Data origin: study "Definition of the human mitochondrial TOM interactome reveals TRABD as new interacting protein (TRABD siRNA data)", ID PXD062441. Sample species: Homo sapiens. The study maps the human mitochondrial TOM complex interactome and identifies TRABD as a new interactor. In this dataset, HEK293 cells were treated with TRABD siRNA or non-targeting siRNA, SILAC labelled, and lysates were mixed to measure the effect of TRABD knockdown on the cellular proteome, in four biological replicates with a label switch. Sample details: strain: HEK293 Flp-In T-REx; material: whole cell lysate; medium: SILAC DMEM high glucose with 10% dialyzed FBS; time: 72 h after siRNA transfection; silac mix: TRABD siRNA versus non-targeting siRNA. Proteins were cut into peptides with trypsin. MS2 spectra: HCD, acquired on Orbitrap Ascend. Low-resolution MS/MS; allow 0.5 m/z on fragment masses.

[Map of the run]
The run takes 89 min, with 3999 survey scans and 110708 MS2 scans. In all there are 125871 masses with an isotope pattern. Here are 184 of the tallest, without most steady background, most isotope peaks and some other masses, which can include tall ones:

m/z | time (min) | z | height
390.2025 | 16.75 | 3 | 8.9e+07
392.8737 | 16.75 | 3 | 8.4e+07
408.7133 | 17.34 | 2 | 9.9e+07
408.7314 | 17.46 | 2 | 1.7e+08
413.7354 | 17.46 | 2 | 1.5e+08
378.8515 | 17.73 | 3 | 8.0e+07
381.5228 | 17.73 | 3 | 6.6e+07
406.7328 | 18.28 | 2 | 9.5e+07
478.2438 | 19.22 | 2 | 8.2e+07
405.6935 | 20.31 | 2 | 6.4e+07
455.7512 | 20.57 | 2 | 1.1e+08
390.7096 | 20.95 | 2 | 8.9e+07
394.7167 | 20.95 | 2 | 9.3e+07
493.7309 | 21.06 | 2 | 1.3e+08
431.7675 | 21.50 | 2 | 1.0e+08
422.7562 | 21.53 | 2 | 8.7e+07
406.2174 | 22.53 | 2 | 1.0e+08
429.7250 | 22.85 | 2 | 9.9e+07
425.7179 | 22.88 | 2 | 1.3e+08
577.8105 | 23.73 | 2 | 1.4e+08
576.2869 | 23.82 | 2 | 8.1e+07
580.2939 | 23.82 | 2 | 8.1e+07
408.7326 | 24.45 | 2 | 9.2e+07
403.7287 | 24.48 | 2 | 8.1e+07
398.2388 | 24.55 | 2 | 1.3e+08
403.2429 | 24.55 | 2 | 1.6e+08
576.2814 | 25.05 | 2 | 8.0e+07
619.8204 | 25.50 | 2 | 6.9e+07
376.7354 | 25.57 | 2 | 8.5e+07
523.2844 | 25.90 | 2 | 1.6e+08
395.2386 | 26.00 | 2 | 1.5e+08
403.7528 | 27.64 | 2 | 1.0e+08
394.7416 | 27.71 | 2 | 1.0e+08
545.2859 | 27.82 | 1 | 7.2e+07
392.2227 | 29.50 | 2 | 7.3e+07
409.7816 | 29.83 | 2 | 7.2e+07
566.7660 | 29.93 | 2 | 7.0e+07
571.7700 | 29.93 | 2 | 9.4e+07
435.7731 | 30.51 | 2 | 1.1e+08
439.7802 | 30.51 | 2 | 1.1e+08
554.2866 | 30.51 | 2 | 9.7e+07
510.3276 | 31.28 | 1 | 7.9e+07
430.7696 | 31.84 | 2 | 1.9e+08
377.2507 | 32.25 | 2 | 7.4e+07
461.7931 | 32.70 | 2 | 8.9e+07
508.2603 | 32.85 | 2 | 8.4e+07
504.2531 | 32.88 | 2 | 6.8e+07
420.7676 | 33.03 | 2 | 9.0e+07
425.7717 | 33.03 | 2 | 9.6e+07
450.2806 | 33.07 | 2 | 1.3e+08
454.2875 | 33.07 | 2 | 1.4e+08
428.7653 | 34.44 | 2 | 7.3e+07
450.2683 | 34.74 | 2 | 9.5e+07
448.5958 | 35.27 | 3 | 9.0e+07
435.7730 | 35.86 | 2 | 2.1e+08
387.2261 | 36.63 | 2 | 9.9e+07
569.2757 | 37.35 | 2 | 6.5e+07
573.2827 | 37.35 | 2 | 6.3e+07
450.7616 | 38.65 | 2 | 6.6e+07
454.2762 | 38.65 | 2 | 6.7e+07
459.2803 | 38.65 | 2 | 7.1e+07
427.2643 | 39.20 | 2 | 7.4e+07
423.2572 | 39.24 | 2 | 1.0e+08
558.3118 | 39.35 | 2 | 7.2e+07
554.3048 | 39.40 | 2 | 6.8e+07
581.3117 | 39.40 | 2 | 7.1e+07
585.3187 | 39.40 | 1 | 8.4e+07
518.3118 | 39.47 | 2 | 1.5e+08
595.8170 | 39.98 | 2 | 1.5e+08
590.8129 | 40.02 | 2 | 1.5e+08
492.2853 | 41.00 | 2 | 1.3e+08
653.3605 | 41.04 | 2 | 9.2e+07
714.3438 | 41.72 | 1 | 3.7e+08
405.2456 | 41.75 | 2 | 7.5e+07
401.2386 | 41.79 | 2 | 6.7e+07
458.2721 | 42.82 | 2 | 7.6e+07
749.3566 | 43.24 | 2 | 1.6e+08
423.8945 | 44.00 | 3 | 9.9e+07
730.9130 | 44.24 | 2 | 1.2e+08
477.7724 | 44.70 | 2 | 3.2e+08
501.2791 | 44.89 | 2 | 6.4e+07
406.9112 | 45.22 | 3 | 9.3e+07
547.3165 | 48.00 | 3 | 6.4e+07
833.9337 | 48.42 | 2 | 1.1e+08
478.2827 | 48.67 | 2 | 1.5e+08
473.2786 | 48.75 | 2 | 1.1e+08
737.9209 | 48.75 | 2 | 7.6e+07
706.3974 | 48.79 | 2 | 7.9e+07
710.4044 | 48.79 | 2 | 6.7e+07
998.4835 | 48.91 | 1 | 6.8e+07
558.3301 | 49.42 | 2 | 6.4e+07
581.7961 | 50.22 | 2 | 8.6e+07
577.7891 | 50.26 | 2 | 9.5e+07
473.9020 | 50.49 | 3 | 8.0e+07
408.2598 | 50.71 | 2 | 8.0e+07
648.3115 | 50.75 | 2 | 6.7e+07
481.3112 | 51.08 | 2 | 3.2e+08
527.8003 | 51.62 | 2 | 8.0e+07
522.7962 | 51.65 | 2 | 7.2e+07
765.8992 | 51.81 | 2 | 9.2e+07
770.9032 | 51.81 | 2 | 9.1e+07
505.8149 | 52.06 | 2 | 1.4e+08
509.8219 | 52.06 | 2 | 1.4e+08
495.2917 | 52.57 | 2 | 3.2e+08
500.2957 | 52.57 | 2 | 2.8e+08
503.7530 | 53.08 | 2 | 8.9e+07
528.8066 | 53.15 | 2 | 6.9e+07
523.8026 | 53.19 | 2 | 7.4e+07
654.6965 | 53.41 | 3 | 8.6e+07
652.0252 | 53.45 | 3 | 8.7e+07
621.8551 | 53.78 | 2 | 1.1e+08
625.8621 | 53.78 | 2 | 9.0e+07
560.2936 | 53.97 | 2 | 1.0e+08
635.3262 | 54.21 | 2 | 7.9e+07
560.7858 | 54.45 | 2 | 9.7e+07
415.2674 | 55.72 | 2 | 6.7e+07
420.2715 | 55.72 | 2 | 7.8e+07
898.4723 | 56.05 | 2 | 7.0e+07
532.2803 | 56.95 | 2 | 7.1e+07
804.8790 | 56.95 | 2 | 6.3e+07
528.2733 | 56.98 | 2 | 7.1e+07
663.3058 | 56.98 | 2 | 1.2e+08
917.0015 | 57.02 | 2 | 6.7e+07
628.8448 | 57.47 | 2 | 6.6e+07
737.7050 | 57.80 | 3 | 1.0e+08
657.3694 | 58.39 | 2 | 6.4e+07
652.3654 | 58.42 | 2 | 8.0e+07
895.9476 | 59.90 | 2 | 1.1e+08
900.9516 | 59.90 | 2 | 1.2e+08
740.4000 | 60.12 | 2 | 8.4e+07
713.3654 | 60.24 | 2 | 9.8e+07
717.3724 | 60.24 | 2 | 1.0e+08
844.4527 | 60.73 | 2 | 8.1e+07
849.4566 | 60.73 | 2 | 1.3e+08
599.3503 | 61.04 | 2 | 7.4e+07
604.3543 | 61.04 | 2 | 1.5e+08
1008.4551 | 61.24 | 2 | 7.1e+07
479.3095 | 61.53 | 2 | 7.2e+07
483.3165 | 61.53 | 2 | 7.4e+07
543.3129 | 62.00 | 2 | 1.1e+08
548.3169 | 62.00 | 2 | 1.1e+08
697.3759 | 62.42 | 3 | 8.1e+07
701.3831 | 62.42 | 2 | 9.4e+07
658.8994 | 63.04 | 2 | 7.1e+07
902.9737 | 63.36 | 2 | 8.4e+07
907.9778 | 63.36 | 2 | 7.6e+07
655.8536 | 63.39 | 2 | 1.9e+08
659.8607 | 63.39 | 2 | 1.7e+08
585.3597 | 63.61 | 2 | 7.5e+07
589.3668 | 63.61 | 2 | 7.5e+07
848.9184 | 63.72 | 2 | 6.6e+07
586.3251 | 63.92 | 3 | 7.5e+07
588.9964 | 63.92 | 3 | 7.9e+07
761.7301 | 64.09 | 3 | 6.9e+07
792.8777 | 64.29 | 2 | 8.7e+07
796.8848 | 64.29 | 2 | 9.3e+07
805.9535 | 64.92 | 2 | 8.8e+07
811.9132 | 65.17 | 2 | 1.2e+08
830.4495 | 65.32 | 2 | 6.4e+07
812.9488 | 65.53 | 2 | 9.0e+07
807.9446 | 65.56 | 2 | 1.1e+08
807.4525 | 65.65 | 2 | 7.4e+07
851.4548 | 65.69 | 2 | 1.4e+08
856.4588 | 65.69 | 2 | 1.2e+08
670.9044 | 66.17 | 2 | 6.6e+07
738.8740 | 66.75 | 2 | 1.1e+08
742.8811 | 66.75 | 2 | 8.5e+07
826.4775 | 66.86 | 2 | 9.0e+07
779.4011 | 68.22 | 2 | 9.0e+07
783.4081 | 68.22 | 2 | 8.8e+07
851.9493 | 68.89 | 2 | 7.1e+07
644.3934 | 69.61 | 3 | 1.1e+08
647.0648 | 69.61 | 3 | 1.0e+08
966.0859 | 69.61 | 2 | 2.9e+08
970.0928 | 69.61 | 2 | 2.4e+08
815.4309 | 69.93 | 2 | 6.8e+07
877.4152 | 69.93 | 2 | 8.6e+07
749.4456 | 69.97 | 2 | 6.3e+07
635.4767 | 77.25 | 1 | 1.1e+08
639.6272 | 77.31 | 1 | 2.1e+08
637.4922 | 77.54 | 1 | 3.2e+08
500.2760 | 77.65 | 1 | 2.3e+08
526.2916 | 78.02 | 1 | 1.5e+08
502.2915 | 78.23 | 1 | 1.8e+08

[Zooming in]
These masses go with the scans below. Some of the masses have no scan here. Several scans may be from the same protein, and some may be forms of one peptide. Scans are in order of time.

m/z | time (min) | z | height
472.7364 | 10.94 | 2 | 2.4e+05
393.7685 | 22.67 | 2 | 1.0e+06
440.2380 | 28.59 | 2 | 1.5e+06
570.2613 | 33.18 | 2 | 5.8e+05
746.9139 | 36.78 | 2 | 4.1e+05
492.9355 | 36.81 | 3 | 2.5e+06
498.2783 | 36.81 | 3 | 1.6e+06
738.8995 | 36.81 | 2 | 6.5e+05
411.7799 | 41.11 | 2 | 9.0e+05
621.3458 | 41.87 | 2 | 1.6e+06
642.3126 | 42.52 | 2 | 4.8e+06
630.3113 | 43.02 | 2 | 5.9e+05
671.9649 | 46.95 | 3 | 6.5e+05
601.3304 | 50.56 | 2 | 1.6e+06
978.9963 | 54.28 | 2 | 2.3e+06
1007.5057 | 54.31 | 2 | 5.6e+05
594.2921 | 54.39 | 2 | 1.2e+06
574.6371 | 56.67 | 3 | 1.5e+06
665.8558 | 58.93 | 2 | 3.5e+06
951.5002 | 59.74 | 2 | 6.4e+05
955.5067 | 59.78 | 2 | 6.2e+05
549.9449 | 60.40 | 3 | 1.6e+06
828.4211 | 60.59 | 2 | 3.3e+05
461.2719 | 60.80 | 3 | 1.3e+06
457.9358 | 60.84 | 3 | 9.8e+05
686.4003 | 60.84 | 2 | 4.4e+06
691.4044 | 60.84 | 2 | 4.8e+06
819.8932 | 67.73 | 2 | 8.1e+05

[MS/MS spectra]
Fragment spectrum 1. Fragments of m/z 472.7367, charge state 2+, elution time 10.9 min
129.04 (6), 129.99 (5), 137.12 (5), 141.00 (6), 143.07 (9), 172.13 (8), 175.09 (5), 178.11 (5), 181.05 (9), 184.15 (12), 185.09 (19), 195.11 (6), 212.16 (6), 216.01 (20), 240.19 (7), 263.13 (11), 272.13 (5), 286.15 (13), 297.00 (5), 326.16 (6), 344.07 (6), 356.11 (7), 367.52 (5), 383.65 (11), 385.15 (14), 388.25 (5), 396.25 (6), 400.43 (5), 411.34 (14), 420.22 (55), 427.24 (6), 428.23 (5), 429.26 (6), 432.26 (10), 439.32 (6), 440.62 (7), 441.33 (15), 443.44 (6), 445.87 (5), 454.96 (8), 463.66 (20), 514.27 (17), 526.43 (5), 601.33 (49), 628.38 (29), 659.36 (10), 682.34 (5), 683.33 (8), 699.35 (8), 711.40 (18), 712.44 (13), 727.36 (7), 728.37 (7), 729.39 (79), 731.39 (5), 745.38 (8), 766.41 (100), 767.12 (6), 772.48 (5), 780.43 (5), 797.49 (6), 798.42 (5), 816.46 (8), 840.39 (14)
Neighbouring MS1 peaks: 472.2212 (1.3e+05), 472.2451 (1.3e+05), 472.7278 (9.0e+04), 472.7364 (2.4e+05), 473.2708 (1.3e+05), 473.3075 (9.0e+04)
Matched peaks: 185.09 y1 | 286.15 y2 | 385.15 y3 | 514.27 y4 | 601.33 y5 | 729.39 y6 | 429.26 y7^2 | 216.01 b2 | 344.07 b3 | 659.36 b6 | 711.40 y6-H2O | 840.39 y7-NH3 | 420.22 y7-H2O^2 | 326.16 b3-H2O | 463.66 precursor-H2O^2
Candidate peptides:
#1 SQQSEVTR[+10.0083] (high)
Source protein: SH3 domain-binding glutamic acid-rich-like protein 3 (SH3BGRL3, Q9H299)

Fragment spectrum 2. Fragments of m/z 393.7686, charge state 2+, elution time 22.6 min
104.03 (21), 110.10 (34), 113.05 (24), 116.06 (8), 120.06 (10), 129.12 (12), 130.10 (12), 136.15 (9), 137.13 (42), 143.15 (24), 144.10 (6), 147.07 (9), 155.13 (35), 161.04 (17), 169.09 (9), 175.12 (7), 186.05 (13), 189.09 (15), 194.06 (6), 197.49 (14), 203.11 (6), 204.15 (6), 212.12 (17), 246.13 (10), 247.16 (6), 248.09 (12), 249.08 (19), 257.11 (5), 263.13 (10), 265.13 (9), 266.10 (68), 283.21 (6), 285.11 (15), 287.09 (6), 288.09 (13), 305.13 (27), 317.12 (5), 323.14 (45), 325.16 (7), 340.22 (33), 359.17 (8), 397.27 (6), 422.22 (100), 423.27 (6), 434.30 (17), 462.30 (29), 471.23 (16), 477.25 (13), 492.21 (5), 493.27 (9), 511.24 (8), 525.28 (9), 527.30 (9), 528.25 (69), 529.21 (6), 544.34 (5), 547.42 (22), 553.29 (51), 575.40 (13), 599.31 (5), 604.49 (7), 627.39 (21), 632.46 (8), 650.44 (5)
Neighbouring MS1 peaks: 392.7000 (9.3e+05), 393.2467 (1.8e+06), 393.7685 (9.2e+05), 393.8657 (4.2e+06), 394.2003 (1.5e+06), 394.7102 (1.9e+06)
Matched peaks: 155.13 y1 | 212.12 y2 | 325.16 y3 | 266.10 b2 | 462.30 b4 | 575.40 b5 | 632.46 b6 | 137.13 y1-H2O | 194.06 y2-H2O | 248.09 b2-H2O | 249.08 b2-NH3 | 604.49 a6
Candidate peptides:
#1 R[+10.0083]VPVLGK[+8.0142] (fairly high)
Source protein: Leucine--tRNA ligase, cytoplasmic (LARS1, Q9P2J5)

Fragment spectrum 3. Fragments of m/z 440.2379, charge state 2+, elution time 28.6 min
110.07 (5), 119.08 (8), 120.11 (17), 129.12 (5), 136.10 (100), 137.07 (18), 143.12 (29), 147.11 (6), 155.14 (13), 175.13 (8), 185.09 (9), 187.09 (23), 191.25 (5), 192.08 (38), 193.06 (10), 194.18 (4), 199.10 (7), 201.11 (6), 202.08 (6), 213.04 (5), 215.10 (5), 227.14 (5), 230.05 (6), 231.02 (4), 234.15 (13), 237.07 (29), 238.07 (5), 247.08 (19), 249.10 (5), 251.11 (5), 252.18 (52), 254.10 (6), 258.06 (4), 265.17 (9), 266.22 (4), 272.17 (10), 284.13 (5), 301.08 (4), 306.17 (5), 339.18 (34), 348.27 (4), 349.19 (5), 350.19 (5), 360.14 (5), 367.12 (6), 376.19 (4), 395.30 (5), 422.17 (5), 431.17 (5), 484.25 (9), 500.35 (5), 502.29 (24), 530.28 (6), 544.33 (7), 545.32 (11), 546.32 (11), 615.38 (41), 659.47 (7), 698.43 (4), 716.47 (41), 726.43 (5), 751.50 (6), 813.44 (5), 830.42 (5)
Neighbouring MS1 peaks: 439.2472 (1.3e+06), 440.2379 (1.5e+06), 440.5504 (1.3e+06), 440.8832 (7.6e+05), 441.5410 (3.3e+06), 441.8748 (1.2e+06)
Matched peaks: 155.14 y1 | 252.18 y2 | 339.18 y3 | 502.29 y4 | 615.38 y5 | 716.47 y6 | 265.17 b2 | 234.15 y2-H2O | 484.25 y4-H2O | 698.43 y6-H2O | 247.08 b2-H2O | 360.14 b3-H2O | 237.07 a2
Candidate peptides:
#1 YTIYSPK[+8.0142] (high)
Source protein: Leucine--tRNA ligase, cytoplasmic (LARS1, Q9P2J5)

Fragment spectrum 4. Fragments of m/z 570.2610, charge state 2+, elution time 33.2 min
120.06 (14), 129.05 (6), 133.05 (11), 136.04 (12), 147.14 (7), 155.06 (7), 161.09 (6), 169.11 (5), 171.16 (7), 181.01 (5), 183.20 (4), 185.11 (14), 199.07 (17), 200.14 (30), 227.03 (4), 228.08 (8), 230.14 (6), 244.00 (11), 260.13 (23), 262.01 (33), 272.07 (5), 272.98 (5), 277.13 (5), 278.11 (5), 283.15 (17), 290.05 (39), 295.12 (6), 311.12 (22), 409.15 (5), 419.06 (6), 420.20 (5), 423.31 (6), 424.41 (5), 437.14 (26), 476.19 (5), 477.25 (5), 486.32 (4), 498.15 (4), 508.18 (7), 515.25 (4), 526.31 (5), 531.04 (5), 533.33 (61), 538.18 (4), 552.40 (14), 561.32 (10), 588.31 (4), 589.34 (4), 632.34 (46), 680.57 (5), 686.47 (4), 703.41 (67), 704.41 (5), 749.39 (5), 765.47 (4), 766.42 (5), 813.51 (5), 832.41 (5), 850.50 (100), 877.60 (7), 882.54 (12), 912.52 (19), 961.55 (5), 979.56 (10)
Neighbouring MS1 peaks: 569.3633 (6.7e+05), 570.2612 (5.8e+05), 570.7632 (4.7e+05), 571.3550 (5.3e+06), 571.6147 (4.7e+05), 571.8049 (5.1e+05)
Matched peaks: 185.11 y1 | 476.19 y3 | 533.33 y4 | 632.34 y5 | 703.41 y6 | 850.50 y7 | 979.56 y8 | 290.05 b2 | 437.14 b3 | 508.18 b4 | 515.25 y4-H2O | 832.41 y7-H2O | 961.55 y8-H2O | 272.07 b2-H2O | 419.06 b3-H2O | 589.34 b5-H2O | 133.05 a1 | 262.01 a2 | 409.15 a3 | 561.32 precursor-H2O^2 | 120.06 imm(F) | 136.04 imm(Y) | 704.41 y6 iso1
Candidate peptides:
#1 C[+57.0215]EFAVGYQR[+10.0083] (high)
Source protein: Leucine--tRNA ligase, cytoplasmic (LARS1, Q9P2J5)

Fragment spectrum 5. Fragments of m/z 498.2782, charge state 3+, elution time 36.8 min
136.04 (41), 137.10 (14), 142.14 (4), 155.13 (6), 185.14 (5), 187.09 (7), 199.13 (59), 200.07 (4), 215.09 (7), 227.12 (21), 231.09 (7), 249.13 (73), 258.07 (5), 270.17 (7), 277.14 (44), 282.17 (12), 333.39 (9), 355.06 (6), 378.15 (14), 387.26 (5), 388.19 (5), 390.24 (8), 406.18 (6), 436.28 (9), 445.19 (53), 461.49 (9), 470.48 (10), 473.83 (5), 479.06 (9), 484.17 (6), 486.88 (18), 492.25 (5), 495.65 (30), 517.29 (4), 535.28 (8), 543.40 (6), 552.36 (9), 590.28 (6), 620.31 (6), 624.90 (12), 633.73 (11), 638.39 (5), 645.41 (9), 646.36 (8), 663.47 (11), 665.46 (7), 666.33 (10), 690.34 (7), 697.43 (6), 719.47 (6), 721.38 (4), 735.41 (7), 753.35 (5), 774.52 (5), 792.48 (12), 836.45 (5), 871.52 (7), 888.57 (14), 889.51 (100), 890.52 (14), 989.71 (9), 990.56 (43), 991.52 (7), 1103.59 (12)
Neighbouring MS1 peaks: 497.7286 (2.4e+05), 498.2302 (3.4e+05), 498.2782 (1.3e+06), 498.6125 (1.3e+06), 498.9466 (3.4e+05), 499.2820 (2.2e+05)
Matched peaks: 155.13 y1 | 270.17 y2 | 663.47 y5 | 792.48 y6 | 889.51 y7 | 445.19 y7^2 | 990.56 y8 | 495.65 y8^2 | 1103.59 y9 | 552.36 y9^2 | 633.73 y10^2 | 690.34 y11^2 | 227.12 b2 | 390.24 b3 | 517.29 y4-H2O | 645.41 y5-H2O | 871.52 y7-H2O | 436.28 y7-H2O^2 | 486.88 y8-H2O^2 | 543.40 y9-H2O^2 | 624.90 y10-H2O^2 | 199.13 a2 | 136.04 imm(Y) | 890.52 y7 iso1 | 991.52 y8 iso1
Candidate peptides:
#1 ILYLTPEQEK[+8.0142]DK[+8.0142] (high)
Source protein: Eukaryotic peptide chain release factor subunit 1 (ETF1, P62495)

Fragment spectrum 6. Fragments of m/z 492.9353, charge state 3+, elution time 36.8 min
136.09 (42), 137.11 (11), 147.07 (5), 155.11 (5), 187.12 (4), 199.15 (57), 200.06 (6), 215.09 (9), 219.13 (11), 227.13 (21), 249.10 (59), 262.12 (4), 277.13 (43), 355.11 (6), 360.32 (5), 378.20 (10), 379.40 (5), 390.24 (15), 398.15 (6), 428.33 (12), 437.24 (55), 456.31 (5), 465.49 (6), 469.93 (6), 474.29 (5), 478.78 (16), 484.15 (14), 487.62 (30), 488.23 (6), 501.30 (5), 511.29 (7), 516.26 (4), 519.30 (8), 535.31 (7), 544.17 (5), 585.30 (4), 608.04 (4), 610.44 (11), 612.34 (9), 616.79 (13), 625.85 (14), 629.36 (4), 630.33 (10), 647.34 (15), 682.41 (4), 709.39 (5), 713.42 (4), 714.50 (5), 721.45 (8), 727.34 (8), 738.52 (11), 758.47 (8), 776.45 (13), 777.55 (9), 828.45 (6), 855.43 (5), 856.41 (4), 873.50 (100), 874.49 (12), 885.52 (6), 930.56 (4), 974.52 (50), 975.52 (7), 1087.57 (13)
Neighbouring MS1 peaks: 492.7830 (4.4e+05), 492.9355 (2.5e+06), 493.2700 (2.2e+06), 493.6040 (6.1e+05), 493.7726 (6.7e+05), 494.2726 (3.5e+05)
Relative to scan 5, this peptide measures about 16.03 Da lighter. The peaks in common include scan 5's b2. Shifted by that mass, divided by the ion's charge: scan 5's y5 to 647.34, y6 to 776.45, y7 to 873.50, y7^2 to 437.24, y8 to 974.52.
Matched peaks: 147.07 y1 | 262.12 y2 | 519.30 y4 | 647.34 y5 | 776.45 y6 | 873.50 y7 | 437.24 y7^2 | 974.52 y8 | 625.85 y10^2 | 682.41 y11^2 | 227.13 b2 | 501.30 y4-H2O | 629.36 y5-H2O | 630.33 y5-NH3 | 855.43 y7-H2O | 428.33 y7-H2O^2 | 478.78 y8-H2O^2 | 616.79 y10-H2O^2 | 199.15 a2 | 390.24 y3 or b3 | 1087.57 y9 or b9 | 136.09 imm(Y) | 874.49 y7 iso1 | 975.52 y8 iso1
Candidate peptides:
#1 ILYLTPEQEKDK (high)
Source protein: Eukaryotic peptide chain release factor subunit 1 (ETF1, P62495)

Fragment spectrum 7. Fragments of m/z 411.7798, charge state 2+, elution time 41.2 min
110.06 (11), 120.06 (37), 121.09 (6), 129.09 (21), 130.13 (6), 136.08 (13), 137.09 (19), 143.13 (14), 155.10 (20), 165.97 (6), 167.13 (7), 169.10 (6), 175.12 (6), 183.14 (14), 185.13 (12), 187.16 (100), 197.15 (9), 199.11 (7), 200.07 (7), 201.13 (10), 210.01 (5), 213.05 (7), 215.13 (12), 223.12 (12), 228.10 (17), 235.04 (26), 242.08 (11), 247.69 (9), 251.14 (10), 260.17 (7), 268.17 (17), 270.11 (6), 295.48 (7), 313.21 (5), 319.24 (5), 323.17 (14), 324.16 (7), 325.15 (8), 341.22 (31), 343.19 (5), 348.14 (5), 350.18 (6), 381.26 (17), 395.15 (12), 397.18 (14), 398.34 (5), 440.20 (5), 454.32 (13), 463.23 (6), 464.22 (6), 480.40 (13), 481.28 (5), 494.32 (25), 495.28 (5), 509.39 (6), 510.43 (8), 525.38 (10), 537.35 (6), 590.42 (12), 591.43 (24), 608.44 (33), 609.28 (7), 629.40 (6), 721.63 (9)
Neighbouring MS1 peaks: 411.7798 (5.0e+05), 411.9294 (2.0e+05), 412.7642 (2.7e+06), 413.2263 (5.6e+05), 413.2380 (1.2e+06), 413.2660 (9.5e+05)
Matched peaks: 155.10 y1 | 268.17 y2 | 381.26 y3 | 480.40 y4 | 608.44 y5 | 721.63 y6 | 215.13 b2 | 343.19 b3 | 137.09 y1-H2O | 251.14 y2-NH3 | 463.23 y4-NH3 | 591.43 y5-NH3 | 197.15 b2-H2O | 325.15 b3-H2O | 537.35 b5-H2O | 187.16 a2 | 481.28 y4 iso1 | 609.28 y5 iso1
Candidate peptides:
#1 TIQVILK[+8.0142] (medium)
#2 TLQVLIK[+8.0142] (very low)
These differ only by I and L, which have the same mass.
Source protein: Nucleoporin p54 (NUP54, Q7Z3B4) (or a close relative)

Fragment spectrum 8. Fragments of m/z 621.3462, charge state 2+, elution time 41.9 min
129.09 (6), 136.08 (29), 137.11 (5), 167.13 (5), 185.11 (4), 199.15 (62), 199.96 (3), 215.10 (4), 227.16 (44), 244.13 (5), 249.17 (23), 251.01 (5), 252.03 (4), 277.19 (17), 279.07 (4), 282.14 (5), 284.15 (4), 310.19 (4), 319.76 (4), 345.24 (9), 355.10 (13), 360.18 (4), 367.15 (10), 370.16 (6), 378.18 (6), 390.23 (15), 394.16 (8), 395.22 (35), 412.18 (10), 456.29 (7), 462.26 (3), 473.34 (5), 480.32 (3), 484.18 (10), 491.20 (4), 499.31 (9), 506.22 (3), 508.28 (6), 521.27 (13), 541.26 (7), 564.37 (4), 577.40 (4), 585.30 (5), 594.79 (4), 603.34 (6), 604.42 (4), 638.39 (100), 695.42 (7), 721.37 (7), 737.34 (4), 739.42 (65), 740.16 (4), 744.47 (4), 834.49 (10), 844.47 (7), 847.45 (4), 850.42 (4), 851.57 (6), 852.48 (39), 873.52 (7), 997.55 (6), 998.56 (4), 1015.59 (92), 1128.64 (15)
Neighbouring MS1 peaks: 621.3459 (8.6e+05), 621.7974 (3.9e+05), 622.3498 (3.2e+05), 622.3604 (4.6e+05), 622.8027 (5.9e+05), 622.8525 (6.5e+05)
Relative to scan 5, the neutral mass is about 251.13 Da lighter. Shared peaks include scan 5's b2 and b3. Moved by the same mass, divided by the ion's charge: scan 5's y5 to 412.18 (y3 here), y6 to 541.26 (y4 here), y7 to 638.39 (y5 here), y7^2 to 319.76 (y5^2 here), y8 to 739.42 (y6 here).
Matched peaks: 284.15 y2 | 412.18 y3 | 541.26 y4 | 638.39 y5 | 319.76 y5^2 | 739.42 y6 | 370.16 y6^2 | 852.48 y7 | 1015.59 y8 | 508.28 y8^2 | 1128.64 y9 | 227.16 b2 | 390.23 b3 | 604.42 b5 | 394.16 y3-H2O | 395.22 y3-NH3 | 721.37 y6-H2O | 834.49 y7-H2O | 997.55 y8-H2O | 499.31 y8-H2O^2 | 199.15 a2 | 136.08 imm(Y)
Candidate peptides:
#1 ILYLTPEQEK[+8.0142] (high)
Source protein: Eukaryotic peptide chain release factor subunit 1 (ETF1, P62495)

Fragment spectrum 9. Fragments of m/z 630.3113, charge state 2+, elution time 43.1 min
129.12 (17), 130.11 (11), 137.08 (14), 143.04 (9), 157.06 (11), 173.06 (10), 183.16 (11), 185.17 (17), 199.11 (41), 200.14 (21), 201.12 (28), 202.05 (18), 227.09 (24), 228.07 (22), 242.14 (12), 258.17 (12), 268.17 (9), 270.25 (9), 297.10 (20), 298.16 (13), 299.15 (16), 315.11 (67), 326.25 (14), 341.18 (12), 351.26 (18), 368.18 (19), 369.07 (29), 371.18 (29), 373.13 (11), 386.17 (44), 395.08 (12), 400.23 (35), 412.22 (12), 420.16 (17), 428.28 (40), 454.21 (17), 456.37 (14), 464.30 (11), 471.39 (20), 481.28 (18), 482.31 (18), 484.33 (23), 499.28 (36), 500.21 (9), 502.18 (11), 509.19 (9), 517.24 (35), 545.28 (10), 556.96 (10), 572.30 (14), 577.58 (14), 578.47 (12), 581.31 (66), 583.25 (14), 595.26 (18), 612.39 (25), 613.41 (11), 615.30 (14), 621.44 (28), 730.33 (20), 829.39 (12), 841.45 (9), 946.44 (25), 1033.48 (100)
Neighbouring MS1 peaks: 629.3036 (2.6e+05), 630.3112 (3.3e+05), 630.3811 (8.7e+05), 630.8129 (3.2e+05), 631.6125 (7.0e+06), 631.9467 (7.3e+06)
Matched peaks: 185.17 y1 | 373.13 y3 | 502.18 y4 | 615.30 y5 | 730.33 y6 | 946.44 y8 | 1033.48 y9 | 517.24 y9^2 | 227.09 b2 | 484.33 y4-H2O | 199.11 a2 | 299.15 y2-NH3 or y5-H2O^2 | 621.44 precursor-H2O^2
Candidate peptides:
#1 LLSSEDIEGMR[+10.0083] (high)
Source protein: Methionine aminopeptidase 1 (METAP1, P53582)

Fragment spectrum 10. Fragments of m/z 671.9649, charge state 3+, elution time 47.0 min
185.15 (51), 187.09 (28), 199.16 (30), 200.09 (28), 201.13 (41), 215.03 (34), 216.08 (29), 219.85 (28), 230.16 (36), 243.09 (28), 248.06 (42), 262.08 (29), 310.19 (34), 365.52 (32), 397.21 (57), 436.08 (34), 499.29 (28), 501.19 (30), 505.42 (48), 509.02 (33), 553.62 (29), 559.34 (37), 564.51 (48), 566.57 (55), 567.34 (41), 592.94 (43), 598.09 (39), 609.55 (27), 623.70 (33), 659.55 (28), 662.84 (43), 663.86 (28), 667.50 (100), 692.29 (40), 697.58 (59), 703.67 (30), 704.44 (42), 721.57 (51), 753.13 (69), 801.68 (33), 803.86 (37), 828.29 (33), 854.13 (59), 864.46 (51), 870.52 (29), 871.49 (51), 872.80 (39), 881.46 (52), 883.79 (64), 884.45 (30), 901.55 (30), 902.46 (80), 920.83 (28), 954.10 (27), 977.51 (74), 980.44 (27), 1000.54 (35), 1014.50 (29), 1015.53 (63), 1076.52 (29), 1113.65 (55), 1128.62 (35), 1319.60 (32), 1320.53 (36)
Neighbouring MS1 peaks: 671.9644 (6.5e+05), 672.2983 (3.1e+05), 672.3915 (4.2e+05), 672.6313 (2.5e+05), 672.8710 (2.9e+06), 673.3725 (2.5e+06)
Matched peaks: 185.15 y1 | 397.21 y3 | 199.16 y3^2 | 567.34 y5 | 704.44 y6 | 864.46 y7 | 977.51 y8 | 1076.52 y9 | 1319.60 y11 | 803.86 y14^2 | 883.79 y15^2 | 248.06 b2 | 753.13 b13^2 or y13^2
Candidate peptides:
#1 SC[+57.0215]C[+57.0215]TSVNEVIC[+57.0215]HGIPDR[+10.0083] (high)
Source protein: Methionine aminopeptidase 1 (METAP1, P53582)

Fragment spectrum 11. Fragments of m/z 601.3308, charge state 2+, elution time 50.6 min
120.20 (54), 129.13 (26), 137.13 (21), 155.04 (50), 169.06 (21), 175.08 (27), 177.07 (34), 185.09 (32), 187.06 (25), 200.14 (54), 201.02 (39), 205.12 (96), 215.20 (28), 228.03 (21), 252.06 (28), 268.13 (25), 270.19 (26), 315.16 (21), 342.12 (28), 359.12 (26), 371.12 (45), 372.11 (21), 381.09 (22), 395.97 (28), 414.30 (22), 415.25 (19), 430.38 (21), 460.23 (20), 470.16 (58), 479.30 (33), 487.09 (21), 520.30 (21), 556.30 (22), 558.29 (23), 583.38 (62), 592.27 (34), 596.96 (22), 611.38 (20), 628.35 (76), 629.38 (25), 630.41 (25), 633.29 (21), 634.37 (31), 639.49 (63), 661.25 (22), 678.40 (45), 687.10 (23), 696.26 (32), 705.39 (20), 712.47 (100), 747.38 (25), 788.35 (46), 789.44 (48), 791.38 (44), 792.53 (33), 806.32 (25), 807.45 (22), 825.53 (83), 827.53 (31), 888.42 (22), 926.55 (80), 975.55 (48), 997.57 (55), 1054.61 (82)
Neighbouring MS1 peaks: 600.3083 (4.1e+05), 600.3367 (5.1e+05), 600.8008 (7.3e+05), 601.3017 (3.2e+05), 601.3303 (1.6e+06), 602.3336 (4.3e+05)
Matched peaks: 155.04 y1 | 270.19 y2 | 371.12 y3 | 470.16 y4 | 583.38 y5 | 712.47 y6 | 825.53 y7 | 926.55 y8 | 997.57 y9 | 1054.61 y10 | 205.12 b2 | 137.13 y1-H2O | 252.06 y2-H2O | 187.06 b2-H2O | 359.12 b4-H2O | 177.07 a2 | 592.27 precursor-H2O^2
Candidate peptides:
#1 FGATLEIVTDK[+8.0142] (high)
Source protein: Eukaryotic peptide chain release factor subunit 1 (ETF1, P62495)

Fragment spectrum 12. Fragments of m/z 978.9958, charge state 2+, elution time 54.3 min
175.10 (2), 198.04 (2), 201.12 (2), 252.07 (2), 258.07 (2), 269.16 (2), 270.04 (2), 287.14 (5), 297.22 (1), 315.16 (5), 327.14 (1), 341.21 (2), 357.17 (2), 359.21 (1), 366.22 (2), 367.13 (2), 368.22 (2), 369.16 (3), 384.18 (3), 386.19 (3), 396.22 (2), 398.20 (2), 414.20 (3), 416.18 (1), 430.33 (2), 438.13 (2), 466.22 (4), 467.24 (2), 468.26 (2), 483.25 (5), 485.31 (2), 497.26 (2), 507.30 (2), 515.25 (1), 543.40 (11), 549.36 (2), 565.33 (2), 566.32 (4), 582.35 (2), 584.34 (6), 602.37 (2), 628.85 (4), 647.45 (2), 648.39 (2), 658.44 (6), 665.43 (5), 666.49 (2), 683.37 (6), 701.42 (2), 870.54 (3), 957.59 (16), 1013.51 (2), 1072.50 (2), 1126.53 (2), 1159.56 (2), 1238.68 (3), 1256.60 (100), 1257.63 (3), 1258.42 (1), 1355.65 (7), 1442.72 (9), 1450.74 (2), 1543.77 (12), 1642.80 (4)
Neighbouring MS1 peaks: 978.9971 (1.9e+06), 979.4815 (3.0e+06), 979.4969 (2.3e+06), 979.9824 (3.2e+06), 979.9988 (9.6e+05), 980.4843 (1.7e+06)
Matched peaks: 175.10 y1 | 359.21 y3 | 430.33 y4 | 543.40 y5 | 658.44 y6 | 870.54 y8 | 957.59 y9 | 1072.50 y10 | 1159.56 y11 | 1256.60 y12 | 628.85 y12^2 | 1355.65 y13 | 1442.72 y14 | 1543.77 y15 | 1642.80 y16 | 315.16 b4 | 414.20 b5 | 515.25 b6 | 602.37 b7 | 701.42 b8 | 341.21 y3-H2O | 1238.68 y12-H2O | 396.22 b5-H2O | 497.26 b6-H2O | 584.34 b7-H2O | 683.37 b8-H2O | 287.14 a4 | 386.19 a5 | 1257.63 y12 iso1
Candidate peptides:
#1 GTGVVTSVPSDSPDDIAALR (high)
Source protein: Leucine--tRNA ligase, cytoplasmic (LARS1, Q9P2J5)

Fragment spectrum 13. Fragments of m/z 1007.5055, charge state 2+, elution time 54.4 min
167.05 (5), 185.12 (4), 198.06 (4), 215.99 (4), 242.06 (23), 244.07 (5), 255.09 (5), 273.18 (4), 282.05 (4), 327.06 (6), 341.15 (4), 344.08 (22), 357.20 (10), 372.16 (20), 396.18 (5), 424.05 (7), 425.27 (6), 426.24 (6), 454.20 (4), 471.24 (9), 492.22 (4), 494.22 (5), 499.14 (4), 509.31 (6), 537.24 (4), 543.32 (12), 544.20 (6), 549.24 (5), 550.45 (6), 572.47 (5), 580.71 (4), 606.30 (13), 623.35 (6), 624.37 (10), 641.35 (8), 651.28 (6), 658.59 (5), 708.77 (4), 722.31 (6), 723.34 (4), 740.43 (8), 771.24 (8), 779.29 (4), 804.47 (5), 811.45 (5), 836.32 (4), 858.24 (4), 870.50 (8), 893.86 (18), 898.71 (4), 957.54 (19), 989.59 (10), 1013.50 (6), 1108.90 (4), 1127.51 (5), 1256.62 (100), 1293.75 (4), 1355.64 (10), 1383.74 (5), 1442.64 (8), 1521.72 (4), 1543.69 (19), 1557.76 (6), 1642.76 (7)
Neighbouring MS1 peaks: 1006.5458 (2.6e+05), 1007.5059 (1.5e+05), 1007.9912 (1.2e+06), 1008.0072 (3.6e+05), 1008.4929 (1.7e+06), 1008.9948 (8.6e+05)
Compared with scan 12, this peptide measures about 57.02 Da heavier. The peaks in common include scan 12's y5, y8, y9, y12, y13, y14, y15 and y16. Moved by the same mass: scan 12's b4 to 372.16, b5 to 471.24.
Matched peaks: 543.32 y5 | 870.50 y8 | 957.54 y9 | 1256.62 y12 | 1355.64 y13 | 1442.64 y14 | 1543.69 y15 | 1642.76 y16 | 215.99 b2 | 273.18 b3 | 372.16 b4 | 471.24 b5 | 341.15 y3-H2O | 198.06 b2-H2O | 255.09 b3-H2O | 454.20 b5-NH3 | 740.43 b8-H2O | 1127.51 b12-NH3 | 344.08 a4 | 641.35 b7-H2O or y6-NH3
Candidate peptides:
#1 [+57.0215]-GTGVVTSVPSDSPDDIAALR (medium)
Source protein: Leucine--tRNA ligase, cytoplasmic (LARS1, Q9P2J5), if the peptide is right

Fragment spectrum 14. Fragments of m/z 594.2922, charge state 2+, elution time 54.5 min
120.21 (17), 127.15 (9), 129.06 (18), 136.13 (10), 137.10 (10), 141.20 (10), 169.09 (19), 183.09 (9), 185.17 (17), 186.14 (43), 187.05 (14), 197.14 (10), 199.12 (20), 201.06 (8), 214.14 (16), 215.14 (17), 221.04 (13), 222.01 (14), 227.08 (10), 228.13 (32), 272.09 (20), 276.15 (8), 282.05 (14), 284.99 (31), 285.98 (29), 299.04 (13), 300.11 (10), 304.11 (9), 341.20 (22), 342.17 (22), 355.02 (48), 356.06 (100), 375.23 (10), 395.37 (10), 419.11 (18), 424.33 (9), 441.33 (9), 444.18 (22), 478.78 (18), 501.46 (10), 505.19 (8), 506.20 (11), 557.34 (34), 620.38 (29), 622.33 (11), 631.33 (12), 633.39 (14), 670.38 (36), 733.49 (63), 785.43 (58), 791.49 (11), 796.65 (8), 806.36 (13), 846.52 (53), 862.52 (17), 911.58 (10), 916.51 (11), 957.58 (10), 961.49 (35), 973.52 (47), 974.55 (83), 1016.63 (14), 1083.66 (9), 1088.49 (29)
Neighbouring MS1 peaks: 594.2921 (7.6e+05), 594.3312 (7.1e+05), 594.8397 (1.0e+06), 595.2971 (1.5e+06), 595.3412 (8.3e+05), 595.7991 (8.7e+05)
Matched peaks: 185.17 y1 | 444.18 y3 | 557.34 y4 | 670.38 y5 | 785.43 y6 | 916.51 y7 | 973.52 y8 | 1088.49 y9 | 215.14 b2 | 272.09 b3 | 631.33 b6 | 197.14 b2-H2O | 375.23 a4
Candidate peptides:
#1 VDGMDILC[+57.0215]VR[+10.0083] (high)
Source protein: Pyruvate dehydrogenase E1 component subunit alpha, somatic form, mitochondrial (PDHA1, P08559)

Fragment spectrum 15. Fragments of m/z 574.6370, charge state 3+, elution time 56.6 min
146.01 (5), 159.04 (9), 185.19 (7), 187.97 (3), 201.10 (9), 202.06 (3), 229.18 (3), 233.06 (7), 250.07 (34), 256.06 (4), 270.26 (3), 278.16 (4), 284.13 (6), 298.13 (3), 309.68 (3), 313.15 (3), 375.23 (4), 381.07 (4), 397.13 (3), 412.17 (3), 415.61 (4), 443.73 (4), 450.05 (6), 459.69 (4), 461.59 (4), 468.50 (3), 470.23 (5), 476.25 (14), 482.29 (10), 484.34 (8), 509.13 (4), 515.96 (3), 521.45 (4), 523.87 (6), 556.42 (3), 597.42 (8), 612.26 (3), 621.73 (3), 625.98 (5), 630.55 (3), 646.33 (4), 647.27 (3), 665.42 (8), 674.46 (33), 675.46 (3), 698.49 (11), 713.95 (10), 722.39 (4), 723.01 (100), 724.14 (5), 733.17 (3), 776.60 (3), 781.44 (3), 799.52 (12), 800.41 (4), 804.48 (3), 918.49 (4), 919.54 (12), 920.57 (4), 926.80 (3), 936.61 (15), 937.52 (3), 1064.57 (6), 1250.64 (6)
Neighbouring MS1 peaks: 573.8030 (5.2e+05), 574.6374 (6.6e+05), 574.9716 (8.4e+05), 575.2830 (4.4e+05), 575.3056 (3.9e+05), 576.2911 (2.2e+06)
Matched peaks: 185.19 y1 | 484.34 y4 | 597.42 y5 | 698.49 y6 | 799.52 y7 | 936.61 y8 | 1064.57 y9 | 1250.64 y10 | 625.98 y10^2 | 674.46 y11^2 | 723.01 y12^2 | 482.29 y12^3 | 804.48 y13^2 | 278.16 b2 | 375.23 b3 | 919.54 y8-NH3 | 713.95 y12-H2O^2 | 250.07 a2 | 159.04 imm(W) | 800.41 y7 iso1 | 920.57 y8-NH3 iso1 | 937.52 y8 iso1
Candidate peptides:
#1 NYPPWQHTTLSVLR[+10.0083] (high)
Source protein: Leucine--tRNA ligase, cytoplasmic (LARS1, Q9P2J5)

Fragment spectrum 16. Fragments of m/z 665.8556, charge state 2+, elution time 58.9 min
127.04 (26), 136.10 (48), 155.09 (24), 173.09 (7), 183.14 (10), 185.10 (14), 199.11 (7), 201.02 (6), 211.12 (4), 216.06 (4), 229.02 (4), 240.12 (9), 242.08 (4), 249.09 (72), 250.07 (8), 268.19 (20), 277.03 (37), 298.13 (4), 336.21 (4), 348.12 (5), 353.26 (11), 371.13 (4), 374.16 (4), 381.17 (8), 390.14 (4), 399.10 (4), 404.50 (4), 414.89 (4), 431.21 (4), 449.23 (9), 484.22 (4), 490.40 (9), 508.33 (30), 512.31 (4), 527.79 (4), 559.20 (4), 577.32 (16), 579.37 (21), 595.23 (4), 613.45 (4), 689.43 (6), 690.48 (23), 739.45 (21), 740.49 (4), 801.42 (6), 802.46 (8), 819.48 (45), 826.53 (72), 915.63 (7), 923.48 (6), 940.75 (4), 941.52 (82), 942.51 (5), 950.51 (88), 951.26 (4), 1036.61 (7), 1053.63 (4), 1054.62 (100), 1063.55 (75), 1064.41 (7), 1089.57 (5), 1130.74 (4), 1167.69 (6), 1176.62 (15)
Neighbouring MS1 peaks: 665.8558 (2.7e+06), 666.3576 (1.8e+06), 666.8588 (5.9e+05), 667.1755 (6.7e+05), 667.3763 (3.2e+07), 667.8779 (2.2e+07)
Matched peaks: 185.10 y1 | 348.12 y2 | 449.23 y3 | 577.32 y4 | 690.48 y5 | 819.48 y6 | 950.51 y7 | 1063.55 y8 | 1176.62 y9 | 155.09 b2 | 268.19 b3 | 381.17 b4 | 512.31 b5 | 431.21 y3-H2O | 559.20 y4-H2O | 801.42 y6-H2O | 802.46 y6-NH3 | 127.04 a2 | 240.12 a3 | 353.26 a4 | 613.45 a6 | 136.10 imm(Y) | 1064.41 y8 iso1
Candidate peptides:
#1 GPILMELQTYR[+10.0083] (high)
Source protein: Pyruvate dehydrogenase E1 component subunit alpha, somatic form, mitochondrial (PDHA1, P08559) (or a close relative)

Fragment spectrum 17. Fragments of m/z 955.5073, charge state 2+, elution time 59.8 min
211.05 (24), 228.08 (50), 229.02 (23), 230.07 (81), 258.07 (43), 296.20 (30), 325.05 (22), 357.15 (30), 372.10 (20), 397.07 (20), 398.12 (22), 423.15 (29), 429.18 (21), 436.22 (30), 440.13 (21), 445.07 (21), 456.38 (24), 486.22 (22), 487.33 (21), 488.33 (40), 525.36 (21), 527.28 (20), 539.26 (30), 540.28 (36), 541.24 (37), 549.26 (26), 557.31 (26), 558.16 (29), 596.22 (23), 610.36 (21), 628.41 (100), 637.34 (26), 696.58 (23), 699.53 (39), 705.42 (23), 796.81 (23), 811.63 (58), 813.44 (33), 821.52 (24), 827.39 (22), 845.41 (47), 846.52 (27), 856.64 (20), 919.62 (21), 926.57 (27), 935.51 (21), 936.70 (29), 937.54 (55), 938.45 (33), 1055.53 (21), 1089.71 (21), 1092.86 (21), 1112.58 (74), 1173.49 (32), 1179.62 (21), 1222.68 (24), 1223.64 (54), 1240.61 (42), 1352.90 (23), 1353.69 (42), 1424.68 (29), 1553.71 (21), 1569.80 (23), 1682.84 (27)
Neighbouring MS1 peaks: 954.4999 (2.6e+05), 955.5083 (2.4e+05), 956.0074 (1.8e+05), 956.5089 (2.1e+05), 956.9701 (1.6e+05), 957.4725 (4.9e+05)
Matched peaks: 628.41 y5 | 699.53 y6 | 813.44 y7 | 926.57 y8 | 1055.53 y9 | 1112.58 y10 | 1240.61 y11 | 1353.69 y12 | 1569.80 y14 | 1682.84 y15 | 228.08 b2 | 456.38 b4 | 557.31 b5 | 610.36 y5-H2O | 1222.68 y11-H2O | 1223.64 y11-NH3 | 211.05 b2-NH3 | 539.26 b5-H2O | 540.28 b5-NH3
Candidate peptides:
#1 VQLDTIQGELNAPTQFK[+8.0142] (high)
Source protein: Nucleoporin p54 (NUP54, Q7Z3B4)

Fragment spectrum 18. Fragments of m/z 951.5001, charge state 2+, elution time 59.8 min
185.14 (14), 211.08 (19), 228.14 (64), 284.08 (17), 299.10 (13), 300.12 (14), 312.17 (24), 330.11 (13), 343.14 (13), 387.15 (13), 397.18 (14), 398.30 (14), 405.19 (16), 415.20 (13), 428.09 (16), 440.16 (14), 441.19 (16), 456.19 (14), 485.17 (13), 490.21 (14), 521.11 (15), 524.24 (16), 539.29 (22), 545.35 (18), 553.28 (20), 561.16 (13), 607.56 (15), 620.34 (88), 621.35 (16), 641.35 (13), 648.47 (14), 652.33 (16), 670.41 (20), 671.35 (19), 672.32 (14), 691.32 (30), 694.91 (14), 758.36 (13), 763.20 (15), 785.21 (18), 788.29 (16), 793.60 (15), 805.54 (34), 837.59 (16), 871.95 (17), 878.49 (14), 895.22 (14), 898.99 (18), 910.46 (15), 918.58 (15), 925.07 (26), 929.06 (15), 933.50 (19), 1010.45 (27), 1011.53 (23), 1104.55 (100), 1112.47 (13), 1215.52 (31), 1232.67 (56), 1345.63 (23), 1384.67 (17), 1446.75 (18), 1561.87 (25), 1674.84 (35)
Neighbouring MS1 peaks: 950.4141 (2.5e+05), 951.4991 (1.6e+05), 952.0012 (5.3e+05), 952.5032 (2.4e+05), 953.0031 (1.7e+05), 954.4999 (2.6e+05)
Relative to scan 17, this peptide measures about 8.01 Da lighter. Recurring here: that scan's b2 and b4. Shifted by that mass: that scan's y5 to 620.34, y6 to 691.32, y7 to 805.54, y8 to 918.58, y10 to 1104.55.
Matched peaks: 620.34 y5 | 691.32 y6 | 805.54 y7 | 918.58 y8 | 524.24 y9^2 | 1104.55 y10 | 1232.67 y11 | 1345.63 y12 | 1446.75 y13 | 1561.87 y14 | 1674.84 y15 | 228.14 b2 | 456.19 b4 | 670.41 b6 | 405.19 y3-NH3 | 788.29 y7-NH3 | 1215.52 y11-NH3 | 211.08 b2-NH3 | 539.29 b5-H2O | 652.33 b6-H2O | 621.35 y5 iso1
Candidate peptides:
#1 VQLDTIQGELNAPTQFK (high)
Source protein: Nucleoporin p54 (NUP54, Q7Z3B4)

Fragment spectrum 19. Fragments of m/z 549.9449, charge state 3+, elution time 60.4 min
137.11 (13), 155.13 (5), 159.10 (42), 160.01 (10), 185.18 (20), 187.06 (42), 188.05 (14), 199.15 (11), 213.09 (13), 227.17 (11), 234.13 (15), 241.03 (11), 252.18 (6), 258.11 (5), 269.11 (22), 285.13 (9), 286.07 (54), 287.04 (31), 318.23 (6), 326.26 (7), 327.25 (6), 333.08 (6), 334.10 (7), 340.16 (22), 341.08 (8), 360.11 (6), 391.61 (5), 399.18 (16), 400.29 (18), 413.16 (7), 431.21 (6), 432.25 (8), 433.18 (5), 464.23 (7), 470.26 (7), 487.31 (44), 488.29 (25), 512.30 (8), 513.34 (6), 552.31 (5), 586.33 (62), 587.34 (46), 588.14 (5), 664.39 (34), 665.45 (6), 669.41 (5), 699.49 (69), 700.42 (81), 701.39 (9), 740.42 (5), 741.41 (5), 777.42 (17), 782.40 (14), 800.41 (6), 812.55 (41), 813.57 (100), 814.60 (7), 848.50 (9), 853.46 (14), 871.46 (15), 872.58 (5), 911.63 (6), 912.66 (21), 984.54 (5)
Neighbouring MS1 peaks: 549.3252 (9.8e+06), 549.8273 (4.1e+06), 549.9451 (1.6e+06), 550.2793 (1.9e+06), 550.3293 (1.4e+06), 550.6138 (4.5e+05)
Matched peaks: 234.13 y2 | 464.23 y4 | 664.39 y6 | 777.42 y7 | 848.50 y8 | 285.13 b2 | 258.11 b4^2 | 586.33 b5 | 699.49 b6 | 800.41 b7 | 871.46 b8 | 984.54 b9 | 782.40 b7-H2O | 853.46 b8-H2O | 487.31 a4 | 665.45 y6 iso1 | 872.58 b8 iso1
Candidate peptides:
#1 FHTEALTALLSDDSK (high)
Source protein: Eukaryotic peptide chain release factor subunit 1 (ETF1, P62495)

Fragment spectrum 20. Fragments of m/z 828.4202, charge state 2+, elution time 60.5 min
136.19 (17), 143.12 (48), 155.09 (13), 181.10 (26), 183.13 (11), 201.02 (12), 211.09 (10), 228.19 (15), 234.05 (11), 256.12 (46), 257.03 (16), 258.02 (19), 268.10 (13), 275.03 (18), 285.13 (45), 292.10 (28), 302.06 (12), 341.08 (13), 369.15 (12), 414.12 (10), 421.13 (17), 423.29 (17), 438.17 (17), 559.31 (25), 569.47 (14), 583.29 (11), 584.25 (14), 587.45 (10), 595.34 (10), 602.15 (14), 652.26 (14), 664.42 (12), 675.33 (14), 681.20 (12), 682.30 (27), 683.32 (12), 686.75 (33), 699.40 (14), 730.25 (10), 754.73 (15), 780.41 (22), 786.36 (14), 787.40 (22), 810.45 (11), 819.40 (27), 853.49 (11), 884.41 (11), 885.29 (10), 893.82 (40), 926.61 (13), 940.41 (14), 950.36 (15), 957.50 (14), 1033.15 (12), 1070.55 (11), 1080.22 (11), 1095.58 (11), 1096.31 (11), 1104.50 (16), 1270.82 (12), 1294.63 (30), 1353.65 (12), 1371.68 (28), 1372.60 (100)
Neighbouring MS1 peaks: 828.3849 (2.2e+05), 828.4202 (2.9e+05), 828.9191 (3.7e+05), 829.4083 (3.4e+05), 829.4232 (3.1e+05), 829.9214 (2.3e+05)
Matched peaks: 155.09 y1 | 559.31 y5 | 957.50 y9 | 1070.55 y10 | 1270.82 y12 | 1371.68 y13 | 686.75 y13^2 | 285.13 b2 | 699.40 b6 | 940.41 y9-NH3 | 1353.65 y13-H2O | 681.20 b6-H2O | 853.49 b8-H2O | 819.40 precursor-H2O^2
Candidate peptides:
#1 FHTEALTALLSDDSK[+8.0142] (high)
Source protein: Eukaryotic peptide chain release factor subunit 1 (ETF1, P62495)

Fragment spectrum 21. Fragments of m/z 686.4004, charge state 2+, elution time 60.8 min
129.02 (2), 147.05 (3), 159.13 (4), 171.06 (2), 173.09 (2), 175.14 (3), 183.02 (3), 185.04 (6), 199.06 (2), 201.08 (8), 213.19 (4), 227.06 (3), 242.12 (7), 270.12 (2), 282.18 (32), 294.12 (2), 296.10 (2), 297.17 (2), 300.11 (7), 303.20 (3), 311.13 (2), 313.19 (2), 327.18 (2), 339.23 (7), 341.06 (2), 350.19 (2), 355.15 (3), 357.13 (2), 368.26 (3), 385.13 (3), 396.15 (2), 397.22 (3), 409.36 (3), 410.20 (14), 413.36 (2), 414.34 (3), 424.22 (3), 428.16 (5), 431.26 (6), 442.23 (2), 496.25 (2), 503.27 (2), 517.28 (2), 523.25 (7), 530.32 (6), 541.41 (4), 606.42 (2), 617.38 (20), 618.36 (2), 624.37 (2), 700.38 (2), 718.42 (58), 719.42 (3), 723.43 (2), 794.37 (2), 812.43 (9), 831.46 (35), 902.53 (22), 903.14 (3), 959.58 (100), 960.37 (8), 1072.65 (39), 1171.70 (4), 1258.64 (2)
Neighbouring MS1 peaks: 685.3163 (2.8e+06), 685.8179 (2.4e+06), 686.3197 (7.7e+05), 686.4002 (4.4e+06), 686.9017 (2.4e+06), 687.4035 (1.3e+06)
Matched peaks: 175.14 y1 | 303.20 y2 | 431.26 y3 | 530.32 y4 | 617.38 y5 | 718.42 y6 | 831.46 y7 | 902.53 y8 | 959.58 y9 | 1072.65 y10 | 1171.70 y11 | 1258.64 y12 | 201.08 b2 | 300.11 b3 | 413.36 b4 | 541.41 b6 | 700.38 y6-H2O | 282.18 b3-H2O | 523.25 b6-H2O | 173.09 a2 | 442.23 a5 | 618.36 y5 iso1 | 719.42 y6 iso1
Candidate peptides:
#1 LSVLGAITSVQQR (high)
Source protein: Eukaryotic peptide chain release factor subunit 1 (ETF1, P62495)

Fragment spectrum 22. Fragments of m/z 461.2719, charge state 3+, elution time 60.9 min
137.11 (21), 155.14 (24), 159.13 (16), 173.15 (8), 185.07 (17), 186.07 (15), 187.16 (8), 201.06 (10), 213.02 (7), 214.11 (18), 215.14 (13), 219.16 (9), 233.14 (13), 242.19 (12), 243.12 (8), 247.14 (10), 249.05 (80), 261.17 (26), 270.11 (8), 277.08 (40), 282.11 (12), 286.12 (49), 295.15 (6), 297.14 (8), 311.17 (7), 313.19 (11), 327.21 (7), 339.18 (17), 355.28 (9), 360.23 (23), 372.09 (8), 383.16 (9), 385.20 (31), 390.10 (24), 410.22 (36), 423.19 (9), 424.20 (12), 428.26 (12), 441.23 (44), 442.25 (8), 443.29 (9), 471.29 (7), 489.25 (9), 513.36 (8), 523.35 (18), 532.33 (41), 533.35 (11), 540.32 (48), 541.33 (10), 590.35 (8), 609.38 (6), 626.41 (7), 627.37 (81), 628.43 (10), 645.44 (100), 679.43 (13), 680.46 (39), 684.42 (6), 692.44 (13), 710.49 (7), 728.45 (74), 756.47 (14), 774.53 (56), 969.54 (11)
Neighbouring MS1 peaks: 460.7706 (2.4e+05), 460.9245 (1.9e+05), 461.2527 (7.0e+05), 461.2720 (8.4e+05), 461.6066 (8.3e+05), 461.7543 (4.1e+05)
Against scan 21, this peptide measures about 10.01 Da heavier. The peaks in common include scan 21's b2. Shifted by that mass: scan 21's y1 to 185.07, y2 to 313.19, y3 to 441.23, y4 to 540.32, y5 to 627.37.
Matched peaks: 185.07 y1 | 313.19 y2 | 441.23 y3 | 540.32 y4 | 627.37 y5 | 728.45 y6 | 969.54 y9 | 201.06 b2 | 471.29 b10^2 | 295.15 y2-H2O | 423.19 y3-H2O | 424.20 y3-NH3 | 609.38 y5-H2O | 710.49 y6-H2O | 282.11 b3-H2O | 590.35 b12-H2O^2 | 173.15 a2 | 513.36 a6 | 523.35 b6-H2O or y4-NH3 | 442.25 y3 iso1 | 628.43 y5 iso1
Candidate peptides:
#1 LSVLGAITSVQQR[+10.0083] (high)
Source protein: Eukaryotic peptide chain release factor subunit 1 (ETF1, P62495)

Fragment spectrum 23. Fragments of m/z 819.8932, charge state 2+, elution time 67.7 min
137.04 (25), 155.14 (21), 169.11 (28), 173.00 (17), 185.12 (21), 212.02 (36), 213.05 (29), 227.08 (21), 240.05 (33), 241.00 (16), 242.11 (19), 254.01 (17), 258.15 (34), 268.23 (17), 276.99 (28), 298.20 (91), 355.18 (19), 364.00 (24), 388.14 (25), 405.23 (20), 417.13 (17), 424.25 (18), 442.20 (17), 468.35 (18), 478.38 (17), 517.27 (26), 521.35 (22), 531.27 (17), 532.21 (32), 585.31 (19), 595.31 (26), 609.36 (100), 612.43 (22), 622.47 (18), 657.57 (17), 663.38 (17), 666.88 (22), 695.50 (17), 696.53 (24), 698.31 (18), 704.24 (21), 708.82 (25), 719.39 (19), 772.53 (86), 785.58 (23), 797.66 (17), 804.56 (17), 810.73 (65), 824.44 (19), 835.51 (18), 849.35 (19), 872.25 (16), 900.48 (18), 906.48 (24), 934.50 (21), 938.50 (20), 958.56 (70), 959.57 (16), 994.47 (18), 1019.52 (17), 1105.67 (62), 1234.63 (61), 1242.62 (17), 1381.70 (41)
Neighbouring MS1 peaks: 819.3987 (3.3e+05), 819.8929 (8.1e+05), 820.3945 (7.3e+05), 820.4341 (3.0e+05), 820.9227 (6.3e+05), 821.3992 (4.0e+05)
Matched peaks: 185.12 y1 | 298.20 y2 | 609.36 y5 | 772.53 y6 | 958.56 y7 | 1105.67 y8 | 1234.63 y9 | 1381.70 y10 | 258.15 b2 | 405.23 b3 | 240.05 b2-H2O | 388.14 b3-NH3 | 517.27 b4-NH3 | 663.38 b5-H2O | 849.35 b6-H2O | 810.73 precursor-H2O^2 | 959.57 y7 iso1
Candidate peptides:
#1 QEFEFWYPVDLR[+10.0083] (high)
Source protein: Leucine--tRNA ligase, cytoplasmic (LARS1, Q9P2J5)

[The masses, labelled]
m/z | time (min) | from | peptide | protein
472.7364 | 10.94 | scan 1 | SQQSEVTR[+10.0083] | SH3BGRL3
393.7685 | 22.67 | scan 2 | R[+10.0083]VPVLGK[+8.0142] | LARS1
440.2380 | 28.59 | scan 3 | YTIYSPK[+8.0142] | LARS1
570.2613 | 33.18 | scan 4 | C[+57.0215]EFAVGYQR[+10.0083] | LARS1
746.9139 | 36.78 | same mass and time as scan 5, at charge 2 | ILYLTPEQEK[+8.0142]DK[+8.0142] | ETF1
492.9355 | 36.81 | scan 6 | ILYLTPEQEKDK | ETF1
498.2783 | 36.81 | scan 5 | ILYLTPEQEK[+8.0142]DK[+8.0142] | ETF1
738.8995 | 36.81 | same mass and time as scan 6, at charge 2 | ILYLTPEQEKDK | ETF1
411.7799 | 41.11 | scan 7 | TIQVILK[+8.0142] (I or L uncertain) | NUP54 (or a close relative)
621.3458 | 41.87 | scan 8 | ILYLTPEQEK[+8.0142] | ETF1
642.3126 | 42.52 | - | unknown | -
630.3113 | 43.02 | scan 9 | LLSSEDIEGMR[+10.0083] | METAP1
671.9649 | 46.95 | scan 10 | SC[+57.0215]C[+57.0215]TSVNEVIC[+57.0215]HGIPDR[+10.0083] | METAP1
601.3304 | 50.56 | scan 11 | FGATLEIVTDK[+8.0142] | ETF1
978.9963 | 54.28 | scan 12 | GTGVVTSVPSDSPDDIAALR | LARS1
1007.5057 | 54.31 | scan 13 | [+57.0215]-GTGVVTSVPSDSPDDIAALR (uncertain) | LARS1, if the peptide is right
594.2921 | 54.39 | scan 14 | VDGMDILC[+57.0215]VR[+10.0083] | PDHA1
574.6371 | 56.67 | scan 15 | NYPPWQHTTLSVLR[+10.0083] | LARS1
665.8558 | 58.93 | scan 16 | GPILMELQTYR[+10.0083] | PDHA1 (or a close relative)
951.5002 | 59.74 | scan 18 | VQLDTIQGELNAPTQFK | NUP54
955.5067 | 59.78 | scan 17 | VQLDTIQGELNAPTQFK[+8.0142] | NUP54
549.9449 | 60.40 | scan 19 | FHTEALTALLSDDSK | ETF1
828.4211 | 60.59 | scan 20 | FHTEALTALLSDDSK[+8.0142] | ETF1
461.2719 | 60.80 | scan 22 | LSVLGAITSVQQR[+10.0083] | ETF1
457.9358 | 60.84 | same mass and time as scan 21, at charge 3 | LSVLGAITSVQQR | ETF1
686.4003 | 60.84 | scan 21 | LSVLGAITSVQQR | ETF1
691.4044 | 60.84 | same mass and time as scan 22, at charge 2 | LSVLGAITSVQQR[+10.0083] | ETF1
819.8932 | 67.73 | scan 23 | QEFEFWYPVDLR[+10.0083] | LARS1

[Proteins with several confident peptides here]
- Scans 2, 3, 4, 12, 15 and 23: 6 peptides of Leucine--tRNA ligase, cytoplasmic (LARS1, Q9P2J5). These scans cover residues 70-78, 237-243, 385-404, 660-671, 943-956 and 1127-1133 of its 1176 residues. Scan 13 may belong here too.
- Scans 5, 6, 8, 11, 19, 20, 21 and 22: 5 peptides of Eukaryotic peptide chain release factor subunit 1 (ETF1, P62495). These scans cover residues 69-81, 131-145, 343-354 and 385-395 of its 437 residues.
- Scans 7, 17 and 18: 2 peptides of Nucleoporin p54 (NUP54, Q7Z3B4). These scans cover residues 386-392 and 412-428 of its 507 residues. 1 of the peptides could also come from a close relative.
- Scans 9 and 10: 2 peptides of Methionine aminopeptidase 1 (METAP1, P53582). These scans cover residues 130-140 and 192-208 of its 386 residues.
- Scans 14 and 16: 2 peptides of Pyruvate dehydrogenase E1 component subunit alpha, somatic form, mitochondrial (PDHA1, P08559). These scans cover residues 254-263 and 278-288 of its 390 residues. 1 of the peptides could also come from a close relative.